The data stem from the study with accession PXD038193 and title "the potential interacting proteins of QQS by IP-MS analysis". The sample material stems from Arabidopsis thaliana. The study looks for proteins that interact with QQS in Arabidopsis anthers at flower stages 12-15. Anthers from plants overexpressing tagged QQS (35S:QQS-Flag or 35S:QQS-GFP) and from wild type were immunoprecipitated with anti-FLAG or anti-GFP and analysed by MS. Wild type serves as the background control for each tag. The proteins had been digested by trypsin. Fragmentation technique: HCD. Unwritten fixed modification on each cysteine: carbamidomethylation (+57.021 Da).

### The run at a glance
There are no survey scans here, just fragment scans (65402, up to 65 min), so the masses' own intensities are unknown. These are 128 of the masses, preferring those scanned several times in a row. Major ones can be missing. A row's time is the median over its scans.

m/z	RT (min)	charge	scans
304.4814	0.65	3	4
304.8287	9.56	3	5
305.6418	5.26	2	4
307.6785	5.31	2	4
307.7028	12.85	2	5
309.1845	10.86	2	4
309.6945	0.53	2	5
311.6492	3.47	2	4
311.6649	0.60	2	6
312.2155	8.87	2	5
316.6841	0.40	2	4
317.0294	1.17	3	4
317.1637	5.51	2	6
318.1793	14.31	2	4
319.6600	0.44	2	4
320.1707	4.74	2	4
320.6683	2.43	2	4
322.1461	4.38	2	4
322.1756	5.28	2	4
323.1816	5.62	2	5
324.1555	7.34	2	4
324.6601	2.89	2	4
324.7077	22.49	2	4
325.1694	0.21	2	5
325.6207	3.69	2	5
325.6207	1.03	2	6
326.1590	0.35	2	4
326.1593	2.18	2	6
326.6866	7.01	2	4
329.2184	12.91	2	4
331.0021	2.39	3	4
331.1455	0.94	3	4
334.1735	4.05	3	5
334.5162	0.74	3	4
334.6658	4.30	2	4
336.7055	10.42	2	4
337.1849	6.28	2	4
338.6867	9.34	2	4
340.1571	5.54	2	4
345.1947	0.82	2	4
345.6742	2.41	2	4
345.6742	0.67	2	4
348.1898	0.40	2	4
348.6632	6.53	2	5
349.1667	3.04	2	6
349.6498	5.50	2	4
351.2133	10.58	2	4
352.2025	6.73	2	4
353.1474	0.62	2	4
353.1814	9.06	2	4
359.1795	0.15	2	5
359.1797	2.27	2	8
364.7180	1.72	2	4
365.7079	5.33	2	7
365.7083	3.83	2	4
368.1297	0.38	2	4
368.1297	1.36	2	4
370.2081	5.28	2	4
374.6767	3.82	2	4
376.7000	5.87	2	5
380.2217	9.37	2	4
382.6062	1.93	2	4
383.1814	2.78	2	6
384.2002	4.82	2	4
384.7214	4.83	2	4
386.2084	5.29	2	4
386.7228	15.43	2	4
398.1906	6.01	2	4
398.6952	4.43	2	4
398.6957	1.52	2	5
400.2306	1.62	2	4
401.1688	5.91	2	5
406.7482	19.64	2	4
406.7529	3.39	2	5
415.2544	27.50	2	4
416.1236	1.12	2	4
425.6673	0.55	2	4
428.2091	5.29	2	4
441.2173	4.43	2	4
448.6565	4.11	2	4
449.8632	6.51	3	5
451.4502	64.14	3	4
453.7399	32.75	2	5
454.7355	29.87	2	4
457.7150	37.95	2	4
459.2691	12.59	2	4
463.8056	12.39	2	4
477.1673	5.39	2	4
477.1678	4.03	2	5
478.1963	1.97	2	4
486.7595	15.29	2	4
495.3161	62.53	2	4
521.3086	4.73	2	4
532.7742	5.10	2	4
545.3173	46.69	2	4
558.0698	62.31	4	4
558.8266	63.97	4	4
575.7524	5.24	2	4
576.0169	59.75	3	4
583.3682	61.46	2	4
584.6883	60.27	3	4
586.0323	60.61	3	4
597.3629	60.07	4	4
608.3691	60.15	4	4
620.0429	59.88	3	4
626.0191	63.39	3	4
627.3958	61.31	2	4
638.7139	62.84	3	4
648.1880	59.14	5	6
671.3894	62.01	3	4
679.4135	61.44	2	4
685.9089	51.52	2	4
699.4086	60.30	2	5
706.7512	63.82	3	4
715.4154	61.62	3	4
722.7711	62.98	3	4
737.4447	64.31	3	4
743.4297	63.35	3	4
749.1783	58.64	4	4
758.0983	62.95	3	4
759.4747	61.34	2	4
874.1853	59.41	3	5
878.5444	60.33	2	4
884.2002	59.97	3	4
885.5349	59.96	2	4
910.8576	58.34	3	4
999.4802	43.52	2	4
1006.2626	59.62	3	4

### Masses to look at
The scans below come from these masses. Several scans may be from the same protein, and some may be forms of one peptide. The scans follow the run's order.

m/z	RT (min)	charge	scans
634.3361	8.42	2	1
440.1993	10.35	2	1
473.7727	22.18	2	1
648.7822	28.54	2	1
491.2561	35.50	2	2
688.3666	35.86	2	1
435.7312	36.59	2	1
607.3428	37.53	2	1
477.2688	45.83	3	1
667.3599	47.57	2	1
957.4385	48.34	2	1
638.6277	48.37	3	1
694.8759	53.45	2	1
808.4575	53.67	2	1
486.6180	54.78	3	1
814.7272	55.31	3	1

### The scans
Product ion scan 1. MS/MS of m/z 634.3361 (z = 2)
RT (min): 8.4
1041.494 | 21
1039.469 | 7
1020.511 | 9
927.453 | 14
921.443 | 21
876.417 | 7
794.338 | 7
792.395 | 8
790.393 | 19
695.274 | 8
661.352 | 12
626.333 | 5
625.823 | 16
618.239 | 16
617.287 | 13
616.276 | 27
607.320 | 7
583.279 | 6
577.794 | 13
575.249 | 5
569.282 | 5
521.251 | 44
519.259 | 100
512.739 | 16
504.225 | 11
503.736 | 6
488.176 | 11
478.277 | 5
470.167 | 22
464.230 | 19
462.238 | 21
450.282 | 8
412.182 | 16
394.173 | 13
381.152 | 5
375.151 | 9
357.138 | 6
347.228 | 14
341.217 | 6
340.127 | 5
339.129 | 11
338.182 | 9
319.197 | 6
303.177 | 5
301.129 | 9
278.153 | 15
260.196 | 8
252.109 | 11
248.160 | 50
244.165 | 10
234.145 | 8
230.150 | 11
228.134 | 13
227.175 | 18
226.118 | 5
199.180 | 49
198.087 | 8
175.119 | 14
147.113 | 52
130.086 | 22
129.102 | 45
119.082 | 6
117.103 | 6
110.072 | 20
Best candidate: LINHENAEVTK [confident]
Interpreted peaks:
  110.072 Imm-H
  129.102 y_1-H2O
  130.086 y_1-NH3
  147.113 y_1
  199.180 a_2
  227.175 b_2
  228.134 internal IN
  230.150 y_2-H2O
  248.160 y_2
  252.109 internal NH
  341.217 b_3
  347.228 y_3
  381.152 internal NHE
  450.282 a_4
  464.230 y_8++
  478.277 b_4
  512.739 y_9-NH3++
  521.251 y_9++
  569.282 y_10-NH3++
  577.794 y_10++
  607.320 b_5
  625.823 precursor-NH3++
  661.352 y_6
  790.393 y_7
  792.395 b_7
  921.443 b_8
  927.453 y_8
  1020.511 b_9
  1041.494 y_9

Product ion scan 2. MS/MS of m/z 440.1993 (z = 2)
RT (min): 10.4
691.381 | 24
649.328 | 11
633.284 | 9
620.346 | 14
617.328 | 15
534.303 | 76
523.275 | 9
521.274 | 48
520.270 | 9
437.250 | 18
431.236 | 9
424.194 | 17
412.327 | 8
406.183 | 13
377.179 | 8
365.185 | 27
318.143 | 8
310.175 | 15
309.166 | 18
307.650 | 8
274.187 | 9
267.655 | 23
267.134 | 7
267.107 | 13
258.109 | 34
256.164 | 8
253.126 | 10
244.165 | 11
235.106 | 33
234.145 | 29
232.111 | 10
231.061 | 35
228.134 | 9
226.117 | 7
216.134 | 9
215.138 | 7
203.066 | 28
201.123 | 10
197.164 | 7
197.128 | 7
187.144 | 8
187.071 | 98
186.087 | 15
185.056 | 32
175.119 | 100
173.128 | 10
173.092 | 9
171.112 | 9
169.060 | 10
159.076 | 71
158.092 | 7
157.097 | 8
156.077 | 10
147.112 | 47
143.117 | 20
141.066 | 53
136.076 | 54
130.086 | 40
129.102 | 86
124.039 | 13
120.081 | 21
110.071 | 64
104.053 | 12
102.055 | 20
Best candidate: DDDPYVR [probable]
Interpreted peaks:
  136.076 Imm-Y
  158.092 y_1-NH3
  175.119 y_1
  203.066 a_2
  231.061 b_2
  267.655 y_4++
  274.187 y_2
  437.250 y_3
  534.303 y_4
  649.328 y_5
Likely also present: GEAVGVMSK/2 at m/z 439.23, with y_1 147.112, b_2 187.071, y_2 234.145, b_3 258.109, y_3 365.185, y_5 521.274, y_6 620.346, y_7 691.381

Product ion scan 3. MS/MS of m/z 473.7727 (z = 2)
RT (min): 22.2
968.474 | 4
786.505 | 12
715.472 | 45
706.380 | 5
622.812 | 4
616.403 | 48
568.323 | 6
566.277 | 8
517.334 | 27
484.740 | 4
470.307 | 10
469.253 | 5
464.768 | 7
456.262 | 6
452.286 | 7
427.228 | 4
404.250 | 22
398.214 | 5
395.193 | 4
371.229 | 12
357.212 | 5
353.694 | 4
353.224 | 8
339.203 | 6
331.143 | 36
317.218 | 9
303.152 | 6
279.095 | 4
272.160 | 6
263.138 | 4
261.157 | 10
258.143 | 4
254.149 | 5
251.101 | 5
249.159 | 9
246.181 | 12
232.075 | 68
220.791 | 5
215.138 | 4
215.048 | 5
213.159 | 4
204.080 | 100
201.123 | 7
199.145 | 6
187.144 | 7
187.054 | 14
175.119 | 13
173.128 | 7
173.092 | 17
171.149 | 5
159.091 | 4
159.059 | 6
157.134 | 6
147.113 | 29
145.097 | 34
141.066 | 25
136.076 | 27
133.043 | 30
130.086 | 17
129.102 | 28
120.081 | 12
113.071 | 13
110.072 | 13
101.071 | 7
Best candidate: CAVVLSAVK [confident]
Interpreted peaks:
  129.102 y_1-H2O
  130.086 y_1-NH3
  133.043 a_1
  147.113 y_1
  171.149 internal VV-CO
  173.128 internal LS-CO
  199.145 internal VV
  201.123 internal LS
  204.080 a_2
  213.159 internal VL
  232.075 b_2
  246.181 y_2
  254.149 internal LSA-H2O
  258.143 internal SAV
  272.160 internal LSA
  303.152 a_3
  317.218 y_3
  331.143 b_3
  371.229 internal VLSA
  404.250 y_4
  464.768 precursor-H2O++
  517.334 y_5
  616.403 y_6
  715.472 y_7
  786.505 y_8

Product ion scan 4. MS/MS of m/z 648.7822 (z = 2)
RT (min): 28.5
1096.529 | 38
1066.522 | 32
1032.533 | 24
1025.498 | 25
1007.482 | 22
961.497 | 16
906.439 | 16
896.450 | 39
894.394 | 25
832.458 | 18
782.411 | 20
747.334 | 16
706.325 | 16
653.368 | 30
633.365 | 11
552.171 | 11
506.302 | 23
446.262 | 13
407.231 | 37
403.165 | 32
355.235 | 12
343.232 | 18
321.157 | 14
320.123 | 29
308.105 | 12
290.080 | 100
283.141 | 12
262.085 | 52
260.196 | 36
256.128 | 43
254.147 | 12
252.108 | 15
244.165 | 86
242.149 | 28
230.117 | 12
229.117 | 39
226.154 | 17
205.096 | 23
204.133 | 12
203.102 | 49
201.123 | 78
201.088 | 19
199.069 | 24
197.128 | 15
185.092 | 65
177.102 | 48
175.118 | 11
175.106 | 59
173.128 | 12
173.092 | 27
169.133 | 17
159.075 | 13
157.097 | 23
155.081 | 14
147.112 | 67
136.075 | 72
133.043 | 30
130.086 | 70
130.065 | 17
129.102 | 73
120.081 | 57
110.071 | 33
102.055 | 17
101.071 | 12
Best candidate: CEIFCDEVPK [confident]
Interpreted peaks:
  102.055 Imm-E
  120.081 Imm-F
  129.102 y_1-H2O
  130.086 y_1-NH3
  133.043 a_1
  147.112 y_1
  226.154 y_2-H2O
  244.165 y_2
  262.085 a_2
  290.080 b_2
  343.232 y_3
  403.165 b_3
  552.171 internal FCDE
  747.334 y_6
  894.394 y_7
  1007.482 y_8

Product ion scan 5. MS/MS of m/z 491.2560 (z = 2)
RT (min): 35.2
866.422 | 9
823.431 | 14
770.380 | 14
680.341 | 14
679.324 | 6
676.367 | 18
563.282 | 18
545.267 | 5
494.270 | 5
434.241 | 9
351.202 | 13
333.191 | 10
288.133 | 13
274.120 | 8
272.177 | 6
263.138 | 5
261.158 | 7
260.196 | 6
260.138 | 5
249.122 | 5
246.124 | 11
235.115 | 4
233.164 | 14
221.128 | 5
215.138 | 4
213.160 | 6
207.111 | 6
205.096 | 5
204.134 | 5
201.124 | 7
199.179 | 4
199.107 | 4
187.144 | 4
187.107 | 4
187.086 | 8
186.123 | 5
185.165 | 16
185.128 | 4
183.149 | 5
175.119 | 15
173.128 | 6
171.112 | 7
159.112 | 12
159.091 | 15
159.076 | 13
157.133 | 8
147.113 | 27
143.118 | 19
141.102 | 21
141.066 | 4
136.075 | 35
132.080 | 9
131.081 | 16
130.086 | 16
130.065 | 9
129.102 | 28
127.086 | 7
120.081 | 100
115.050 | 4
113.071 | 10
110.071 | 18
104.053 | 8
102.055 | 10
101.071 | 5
Best candidate: GTFLETWK [probable]
Interpreted peaks:
  102.055 Imm-E
  120.081 Imm-F
  129.102 y_1-H2O
  130.086 y_1-NH3
  131.081 a_2
  141.066 b_2-H2O
  147.113 y_1
  159.076 b_2
  159.091 Imm-W
  288.133 b_3-H2O
  333.191 y_2
  434.241 y_3
  545.267 y_4-H2O
  563.282 y_4
  676.367 y_5
  823.431 y_6

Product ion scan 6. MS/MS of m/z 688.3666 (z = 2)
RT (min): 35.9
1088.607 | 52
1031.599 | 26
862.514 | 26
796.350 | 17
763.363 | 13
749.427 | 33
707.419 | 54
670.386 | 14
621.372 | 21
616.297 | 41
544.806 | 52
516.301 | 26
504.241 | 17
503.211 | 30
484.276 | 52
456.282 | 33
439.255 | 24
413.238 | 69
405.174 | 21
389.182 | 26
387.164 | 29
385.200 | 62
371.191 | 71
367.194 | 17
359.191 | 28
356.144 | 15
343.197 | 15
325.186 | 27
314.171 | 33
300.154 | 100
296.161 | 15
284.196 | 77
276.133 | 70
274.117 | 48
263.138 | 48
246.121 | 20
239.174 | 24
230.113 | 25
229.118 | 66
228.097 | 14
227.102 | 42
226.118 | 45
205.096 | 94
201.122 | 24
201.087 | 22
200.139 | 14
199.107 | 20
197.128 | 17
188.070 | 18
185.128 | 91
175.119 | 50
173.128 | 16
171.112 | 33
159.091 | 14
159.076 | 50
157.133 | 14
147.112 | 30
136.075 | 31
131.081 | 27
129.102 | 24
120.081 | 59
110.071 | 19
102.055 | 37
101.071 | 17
Best candidate: SAEPEIQYVALR [confident]
Interpreted peaks:
  101.071 Imm-Q
  102.055 Imm-E
  131.081 a_2
  136.075 Imm-Y
  159.076 b_2
  175.119 y_1
  544.806 y_9++
  621.372 y_5
  749.427 y_6
  862.514 y_7
  1088.607 y_9

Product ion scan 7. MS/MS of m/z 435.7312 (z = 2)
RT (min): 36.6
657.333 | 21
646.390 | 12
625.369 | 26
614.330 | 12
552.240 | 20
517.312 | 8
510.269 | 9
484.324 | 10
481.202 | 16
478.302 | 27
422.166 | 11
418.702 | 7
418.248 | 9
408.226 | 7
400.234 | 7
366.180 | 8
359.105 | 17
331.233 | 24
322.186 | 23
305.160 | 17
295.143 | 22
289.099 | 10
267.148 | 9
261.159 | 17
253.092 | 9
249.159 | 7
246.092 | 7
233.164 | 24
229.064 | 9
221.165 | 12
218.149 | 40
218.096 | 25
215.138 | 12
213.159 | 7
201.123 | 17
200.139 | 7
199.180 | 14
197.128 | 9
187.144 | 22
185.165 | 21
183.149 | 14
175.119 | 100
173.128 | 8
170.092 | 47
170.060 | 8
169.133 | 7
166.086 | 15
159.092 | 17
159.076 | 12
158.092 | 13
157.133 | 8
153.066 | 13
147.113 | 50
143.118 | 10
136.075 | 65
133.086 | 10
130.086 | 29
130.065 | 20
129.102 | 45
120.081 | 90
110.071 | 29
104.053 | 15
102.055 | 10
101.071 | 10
Best candidate: NMFFIAK [confident]
Interpreted peaks:
  104.053 Imm-M
  120.081 Imm-F
  129.102 y_1-H2O
  130.086 y_1-NH3
  147.113 y_1
  200.139 y_2-H2O
  201.123 y_2-NH3
  218.096 a_2
  218.149 y_2
  229.064 b_2-NH3
  246.092 b_2
  331.233 y_3
  408.226 internal FFI
  478.302 y_4
  625.369 y_5

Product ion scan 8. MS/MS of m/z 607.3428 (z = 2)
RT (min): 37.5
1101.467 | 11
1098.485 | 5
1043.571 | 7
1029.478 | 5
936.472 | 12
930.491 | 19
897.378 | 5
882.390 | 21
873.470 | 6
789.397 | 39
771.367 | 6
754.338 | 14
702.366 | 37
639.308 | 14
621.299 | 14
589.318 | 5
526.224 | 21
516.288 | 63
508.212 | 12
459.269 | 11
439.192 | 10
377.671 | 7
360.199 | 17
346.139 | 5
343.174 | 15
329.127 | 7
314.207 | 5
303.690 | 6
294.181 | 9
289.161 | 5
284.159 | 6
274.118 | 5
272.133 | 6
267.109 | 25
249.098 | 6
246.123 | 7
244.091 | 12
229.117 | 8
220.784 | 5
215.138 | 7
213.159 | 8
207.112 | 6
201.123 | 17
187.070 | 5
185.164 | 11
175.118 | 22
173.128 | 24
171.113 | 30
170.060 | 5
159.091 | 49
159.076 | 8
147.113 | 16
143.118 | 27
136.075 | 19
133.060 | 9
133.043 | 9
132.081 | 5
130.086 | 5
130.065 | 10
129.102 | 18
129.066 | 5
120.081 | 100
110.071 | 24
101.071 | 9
Best candidate: AVIGNGIDDVLK [probable]
Interpreted peaks:
  129.102 y_1-H2O
  130.086 y_1-NH3
  143.118 a_2
  147.113 y_1
  171.113 b_2
  589.318 y_5
  873.470 y_8
  930.491 y_9
  936.472 b_10-H2O
  1043.571 y_10

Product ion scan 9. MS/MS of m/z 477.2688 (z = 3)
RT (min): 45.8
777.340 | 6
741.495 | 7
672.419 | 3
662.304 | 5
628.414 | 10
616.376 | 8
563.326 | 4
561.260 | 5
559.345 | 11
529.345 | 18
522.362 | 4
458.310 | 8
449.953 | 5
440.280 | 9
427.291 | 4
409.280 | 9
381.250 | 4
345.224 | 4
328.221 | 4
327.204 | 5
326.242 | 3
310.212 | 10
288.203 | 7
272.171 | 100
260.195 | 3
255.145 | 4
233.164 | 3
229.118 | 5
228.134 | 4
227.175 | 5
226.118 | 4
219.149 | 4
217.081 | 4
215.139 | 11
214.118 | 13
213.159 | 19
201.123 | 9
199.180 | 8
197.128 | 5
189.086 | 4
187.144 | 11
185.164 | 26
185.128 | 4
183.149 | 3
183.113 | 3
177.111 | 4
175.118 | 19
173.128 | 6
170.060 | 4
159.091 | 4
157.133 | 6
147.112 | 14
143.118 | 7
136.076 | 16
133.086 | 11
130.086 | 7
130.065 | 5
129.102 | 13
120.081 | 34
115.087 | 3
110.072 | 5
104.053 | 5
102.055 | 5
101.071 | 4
Best candidate: VLLTILDTSSDPR [confident]
Interpreted peaks:
  175.118 y_1
  185.164 a_2
  213.159 b_2
  255.145 y_2-NH3
  272.171 y_2
  310.212 internal LLT-H2O
  326.242 b_3
  328.221 internal LLT
  409.280 b_4-H2O
  427.291 b_4
  522.362 b_5-H2O
  561.260 y_5
  662.304 y_6
  777.340 y_7

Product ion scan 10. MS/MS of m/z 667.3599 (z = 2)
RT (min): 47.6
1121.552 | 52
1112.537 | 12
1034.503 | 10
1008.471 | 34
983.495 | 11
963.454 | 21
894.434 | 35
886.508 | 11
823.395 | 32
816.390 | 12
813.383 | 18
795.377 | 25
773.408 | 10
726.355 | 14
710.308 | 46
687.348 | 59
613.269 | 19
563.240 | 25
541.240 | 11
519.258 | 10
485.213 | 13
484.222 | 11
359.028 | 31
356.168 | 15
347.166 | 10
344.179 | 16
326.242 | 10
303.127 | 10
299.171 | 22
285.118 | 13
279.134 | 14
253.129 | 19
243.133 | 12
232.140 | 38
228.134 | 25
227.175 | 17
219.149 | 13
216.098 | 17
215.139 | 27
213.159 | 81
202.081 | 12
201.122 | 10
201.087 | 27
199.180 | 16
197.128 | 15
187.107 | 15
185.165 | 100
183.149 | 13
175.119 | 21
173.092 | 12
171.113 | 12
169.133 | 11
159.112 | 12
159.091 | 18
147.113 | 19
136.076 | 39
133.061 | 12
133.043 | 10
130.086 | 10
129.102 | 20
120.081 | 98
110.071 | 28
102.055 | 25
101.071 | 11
Best candidate: IVLNALFSEDGR [confident]
Interpreted peaks:
  102.055 Imm-E
  120.081 Imm-F
  175.119 y_1
  185.165 a_2
  213.159 b_2
  228.134 internal LN
  232.140 y_2
  299.171 internal LNA
  326.242 b_3
  347.166 y_3
  563.240 y_5
  710.308 y_6
  823.395 y_7
  894.434 y_8
  1008.471 y_9
  1121.552 y_10

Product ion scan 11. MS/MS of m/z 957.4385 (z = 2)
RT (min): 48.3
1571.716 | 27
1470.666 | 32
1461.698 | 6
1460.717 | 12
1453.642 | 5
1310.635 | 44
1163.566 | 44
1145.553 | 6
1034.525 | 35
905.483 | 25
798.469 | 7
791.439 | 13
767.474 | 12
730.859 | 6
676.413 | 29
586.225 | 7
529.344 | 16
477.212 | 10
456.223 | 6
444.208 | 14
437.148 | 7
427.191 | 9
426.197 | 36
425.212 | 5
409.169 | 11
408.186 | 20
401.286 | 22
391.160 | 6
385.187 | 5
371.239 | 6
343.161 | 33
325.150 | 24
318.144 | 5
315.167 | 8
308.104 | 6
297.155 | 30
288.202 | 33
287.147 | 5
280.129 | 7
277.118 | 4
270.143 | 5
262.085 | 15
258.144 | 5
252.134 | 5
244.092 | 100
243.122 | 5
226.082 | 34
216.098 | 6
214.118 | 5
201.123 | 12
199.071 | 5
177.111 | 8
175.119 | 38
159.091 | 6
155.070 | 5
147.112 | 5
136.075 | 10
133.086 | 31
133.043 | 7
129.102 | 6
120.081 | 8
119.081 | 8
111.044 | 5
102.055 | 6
Best candidate: ENVTCFEENDFQILR [confident]
Interpreted peaks:
  102.055 a_1
  120.081 Imm-F
  133.043 Imm-C(cam)
  175.119 y_1
  201.123 internal VT
  214.118 internal NV
  216.098 a_2
  226.082 b_2-H2O
  244.092 b_2
  262.085 internal TC
  277.118 internal FE
  288.202 y_2
  308.104 internal CF
  315.167 a_3
  325.150 b_3-H2O
  343.161 b_3
  391.160 internal DFQ
  401.286 y_3
  426.197 b_4-H2O
  437.148 internal CFE
  444.208 b_4
  529.344 y_4
  586.225 b_5-H2O
  676.413 y_5
  791.439 y_6
  905.483 y_7
  1034.525 y_8
  1145.553 y_9-H2O
  1163.566 y_9
  1310.635 y_10
  1453.642 y_11-NH3
  1470.666 y_11
  1571.716 y_12

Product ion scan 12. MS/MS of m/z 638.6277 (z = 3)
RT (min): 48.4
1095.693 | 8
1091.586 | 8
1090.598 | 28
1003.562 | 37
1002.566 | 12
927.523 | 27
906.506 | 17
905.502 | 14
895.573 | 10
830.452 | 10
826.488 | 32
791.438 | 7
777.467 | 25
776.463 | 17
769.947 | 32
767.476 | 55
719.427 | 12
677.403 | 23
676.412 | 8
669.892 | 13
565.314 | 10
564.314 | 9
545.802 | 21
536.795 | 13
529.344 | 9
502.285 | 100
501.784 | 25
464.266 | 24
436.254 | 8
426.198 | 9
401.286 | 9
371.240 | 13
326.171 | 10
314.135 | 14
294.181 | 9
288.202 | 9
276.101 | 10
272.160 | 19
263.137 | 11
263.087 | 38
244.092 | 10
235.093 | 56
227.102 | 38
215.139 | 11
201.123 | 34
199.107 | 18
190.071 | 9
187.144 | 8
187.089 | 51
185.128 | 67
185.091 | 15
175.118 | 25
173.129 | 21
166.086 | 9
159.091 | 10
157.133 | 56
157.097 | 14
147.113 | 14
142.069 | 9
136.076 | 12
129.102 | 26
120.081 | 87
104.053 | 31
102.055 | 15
Same neutral mass as scan 11, at another charge and at about the same time. Shared peaks include that scan's b_2, y_1, y_2, y_3, y_4, y_5 and y_6.
Best candidate: ENVTCFEENDFQILR [probable]
Interpreted peaks:
  102.055 a_1
  120.081 Imm-F
  175.118 y_1
  244.092 b_2
  288.202 y_2
  401.286 y_3
  426.198 b_4-H2O
  529.344 y_4
  676.412 y_5
  791.438 y_6
Likely also present: ALSPEVLQAAFK/2 at m/z 637.36, with y_1 147.113, b_2 185.128, b_3 272.160, y_2 294.181, y_4 436.254, y_5 564.314, y_7 776.463, y_8 905.502, y_9 1002.566

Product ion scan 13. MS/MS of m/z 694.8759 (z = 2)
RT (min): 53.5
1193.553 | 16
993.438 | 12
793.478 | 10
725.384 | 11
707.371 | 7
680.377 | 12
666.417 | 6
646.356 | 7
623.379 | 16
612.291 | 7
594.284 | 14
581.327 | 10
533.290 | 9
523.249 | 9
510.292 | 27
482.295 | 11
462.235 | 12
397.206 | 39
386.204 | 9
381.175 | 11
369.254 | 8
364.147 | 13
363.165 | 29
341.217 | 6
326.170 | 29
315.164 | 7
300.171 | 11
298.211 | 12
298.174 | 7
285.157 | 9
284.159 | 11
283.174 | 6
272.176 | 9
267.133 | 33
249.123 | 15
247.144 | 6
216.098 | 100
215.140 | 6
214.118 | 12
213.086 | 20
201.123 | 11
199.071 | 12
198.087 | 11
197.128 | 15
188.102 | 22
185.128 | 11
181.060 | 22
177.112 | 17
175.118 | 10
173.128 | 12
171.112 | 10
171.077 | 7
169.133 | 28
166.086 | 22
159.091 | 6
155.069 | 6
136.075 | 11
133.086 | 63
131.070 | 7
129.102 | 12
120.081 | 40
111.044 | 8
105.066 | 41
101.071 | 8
Best candidate: SQPDLAILAVNTF [confident]
Interpreted peaks:
  101.071 Imm-Q
  120.081 Imm-F
  166.086 y_1
  188.102 a_2
  198.087 b_2-H2O
  199.071 b_2-NH3
  216.098 b_2
  249.123 y_2-H2O
  267.133 y_2
  285.157 a_3
  298.211 internal LAI
  315.164 internal VNT
  326.170 internal PDL
  363.165 y_3-H2O
  364.147 y_3-NH3
  381.175 y_3
  386.204 internal AVNT
  397.206 internal PDLA
  462.235 y_4-H2O
  510.292 internal PDLAI
  523.249 b_5-H2O
  594.284 b_6-H2O
  612.291 b_6
  623.379 internal PDLAIL
  646.356 y_6-H2O
  707.371 b_7-H2O
  725.384 b_7

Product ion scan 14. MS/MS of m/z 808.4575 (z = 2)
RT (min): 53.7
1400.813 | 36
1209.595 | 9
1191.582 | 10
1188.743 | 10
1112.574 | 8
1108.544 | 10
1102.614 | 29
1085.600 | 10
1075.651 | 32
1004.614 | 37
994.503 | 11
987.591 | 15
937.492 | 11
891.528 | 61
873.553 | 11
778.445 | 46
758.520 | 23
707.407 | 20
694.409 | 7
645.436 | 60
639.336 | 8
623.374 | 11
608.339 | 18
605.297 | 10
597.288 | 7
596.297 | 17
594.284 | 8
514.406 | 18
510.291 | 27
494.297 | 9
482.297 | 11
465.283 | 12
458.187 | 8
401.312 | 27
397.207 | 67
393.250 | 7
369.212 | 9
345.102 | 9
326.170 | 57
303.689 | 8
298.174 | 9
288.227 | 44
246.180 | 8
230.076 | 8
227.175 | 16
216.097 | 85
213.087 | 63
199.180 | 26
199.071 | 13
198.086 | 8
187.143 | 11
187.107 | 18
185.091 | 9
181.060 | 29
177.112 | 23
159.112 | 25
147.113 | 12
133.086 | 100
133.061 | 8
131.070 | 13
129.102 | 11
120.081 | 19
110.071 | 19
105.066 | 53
Against scan 13, this peptide measures about 227.16 Da heavier. The peaks in common include scan 13's b_2. Moved by the same mass: that scan's y_1 to 393.250 (y_3 here), y_2 to 494.297 (y_4 here), y_3 to 608.339 (y_5 here).
Best candidate: SQPDLAILAVNTFVK [confident]
Interpreted peaks:
  120.081 Imm-F
  129.102 y_1-H2O
  147.113 y_1
  198.086 b_2-H2O
  199.071 b_2-NH3
  216.097 b_2
  246.180 y_2
  326.170 internal PDL
  393.250 y_3
  397.207 internal PDLA
  494.297 y_4
  510.291 internal PDLAI
  594.284 b_6-H2O
  608.339 y_5
  623.374 internal PDLAIL
  707.407 y_6
  778.445 y_7
  891.528 y_8
  987.591 y_9-NH3
  1004.614 y_9
  1075.651 y_10
  1188.743 y_11
  1400.813 y_13

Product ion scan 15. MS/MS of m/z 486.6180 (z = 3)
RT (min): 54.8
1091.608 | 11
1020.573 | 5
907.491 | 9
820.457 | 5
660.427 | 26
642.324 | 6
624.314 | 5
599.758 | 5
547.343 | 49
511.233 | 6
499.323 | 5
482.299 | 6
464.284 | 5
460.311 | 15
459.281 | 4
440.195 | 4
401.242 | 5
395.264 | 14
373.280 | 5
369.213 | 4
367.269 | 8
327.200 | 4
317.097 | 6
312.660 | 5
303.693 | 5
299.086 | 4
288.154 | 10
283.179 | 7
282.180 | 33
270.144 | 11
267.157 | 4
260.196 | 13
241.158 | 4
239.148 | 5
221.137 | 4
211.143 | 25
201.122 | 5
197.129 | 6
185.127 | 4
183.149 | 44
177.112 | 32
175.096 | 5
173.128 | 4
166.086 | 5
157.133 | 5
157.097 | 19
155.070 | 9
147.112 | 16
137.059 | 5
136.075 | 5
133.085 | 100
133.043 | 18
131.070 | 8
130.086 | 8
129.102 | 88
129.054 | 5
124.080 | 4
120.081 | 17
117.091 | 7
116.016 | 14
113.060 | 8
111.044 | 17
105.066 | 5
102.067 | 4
Best candidate: GVPIAISCLSSLLK [confident]
Interpreted peaks:
  129.102 a_2
  130.086 y_1-NH3
  133.043 Imm-C(cam)
  147.112 y_1
  157.097 b_2
  260.196 y_2
  270.144 internal LSS-H2O
  282.180 internal PIA
  288.154 internal LSS
  373.280 y_3
  395.264 internal PIAI
  460.311 y_4
  482.299 internal PIAIS
  547.343 y_5
  642.324 internal PIAISC
  660.427 y_6
  820.457 y_7
  907.491 y_8
  1020.573 y_9
  1091.608 y_10

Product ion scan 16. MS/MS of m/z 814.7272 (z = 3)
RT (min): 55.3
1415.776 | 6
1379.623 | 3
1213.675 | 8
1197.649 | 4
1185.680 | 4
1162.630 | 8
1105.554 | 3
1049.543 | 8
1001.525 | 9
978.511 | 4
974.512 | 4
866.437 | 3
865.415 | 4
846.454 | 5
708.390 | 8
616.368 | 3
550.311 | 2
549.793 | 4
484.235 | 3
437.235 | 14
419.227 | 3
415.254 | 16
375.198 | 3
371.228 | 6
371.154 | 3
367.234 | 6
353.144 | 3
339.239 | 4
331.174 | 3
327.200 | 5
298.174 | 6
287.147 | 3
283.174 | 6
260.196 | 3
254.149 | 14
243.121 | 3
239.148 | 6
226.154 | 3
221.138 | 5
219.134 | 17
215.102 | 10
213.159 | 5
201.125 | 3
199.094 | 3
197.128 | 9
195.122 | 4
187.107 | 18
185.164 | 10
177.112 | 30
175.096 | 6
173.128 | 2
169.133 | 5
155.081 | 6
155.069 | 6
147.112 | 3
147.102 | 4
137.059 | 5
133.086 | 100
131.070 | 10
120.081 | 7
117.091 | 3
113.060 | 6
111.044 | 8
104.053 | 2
Best candidate: DVSSLFTDVVNCMQTENLELK [probable]
Interpreted peaks:
  104.053 Imm-M
  120.081 Imm-F
  147.112 y_1
  187.107 a_2
  195.122 y_3++
  215.102 b_2
  260.196 y_2
  371.154 b_4-H2O
  371.228 y_3-H2O
  484.235 b_5-H2O
  616.368 y_5
  846.454 y_7
  974.512 y_8
  1105.554 y_9
  1379.623 y_11

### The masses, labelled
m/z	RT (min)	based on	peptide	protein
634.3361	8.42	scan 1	LINHENAEVTK	VHA-H
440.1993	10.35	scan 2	DDDPYVR	BETAC-AD (or a close relative)
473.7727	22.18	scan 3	CAVVLSAVK	BETAC-AD (or a close relative)
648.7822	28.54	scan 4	CEIFCDEVPK	CYP18-1
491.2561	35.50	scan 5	GTFLETWK	BETAC-AD
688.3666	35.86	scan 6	SAEPEIQYVALR	BETAC-AD (or a close relative)
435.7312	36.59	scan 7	NMFFIAK	BETAC-AD (or a close relative)
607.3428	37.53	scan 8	AVIGNGIDDVLK	VHA-H
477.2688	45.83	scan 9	VLLTILDTSSDPR	VHA-H
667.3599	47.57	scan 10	IVLNALFSEDGR	BETAC-AD
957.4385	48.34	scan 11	ENVTCFEENDFQILR	VHA-H
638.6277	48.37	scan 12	ENVTCFEENDFQILR	VHA-H
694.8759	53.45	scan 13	SQPDLAILAVNTF	BETAC-AD (or a close relative)
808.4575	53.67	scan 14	SQPDLAILAVNTFVK	BETAC-AD (or a close relative)
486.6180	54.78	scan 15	GVPIAISCLSSLLK	VHA-H
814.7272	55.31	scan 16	DVSSLFTDVVNCMQTENLELK	BETAC-AD (or a close relative)

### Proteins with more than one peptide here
- Scans 1, 8, 9, 11, 12 and 15: 5 peptides of V-type proton ATPase subunit H (VHA-H, Q9LX65). These scans cover residues 141-152, 171-184, 348-375 and 410-420 of its 441 residues.
- Scans 2, 3, 5, 6, 7, 10, 13, 14 and 16: 9 peptides of Beta-adaptin-like protein C (BETAC-AD, O81742). These scans cover residues 48-68, 81-95, 134-140, 254-262, 293-304, 775-786, 790-797 and 828-834 of its 893 residues. 7 of the peptides could also come from a close relative.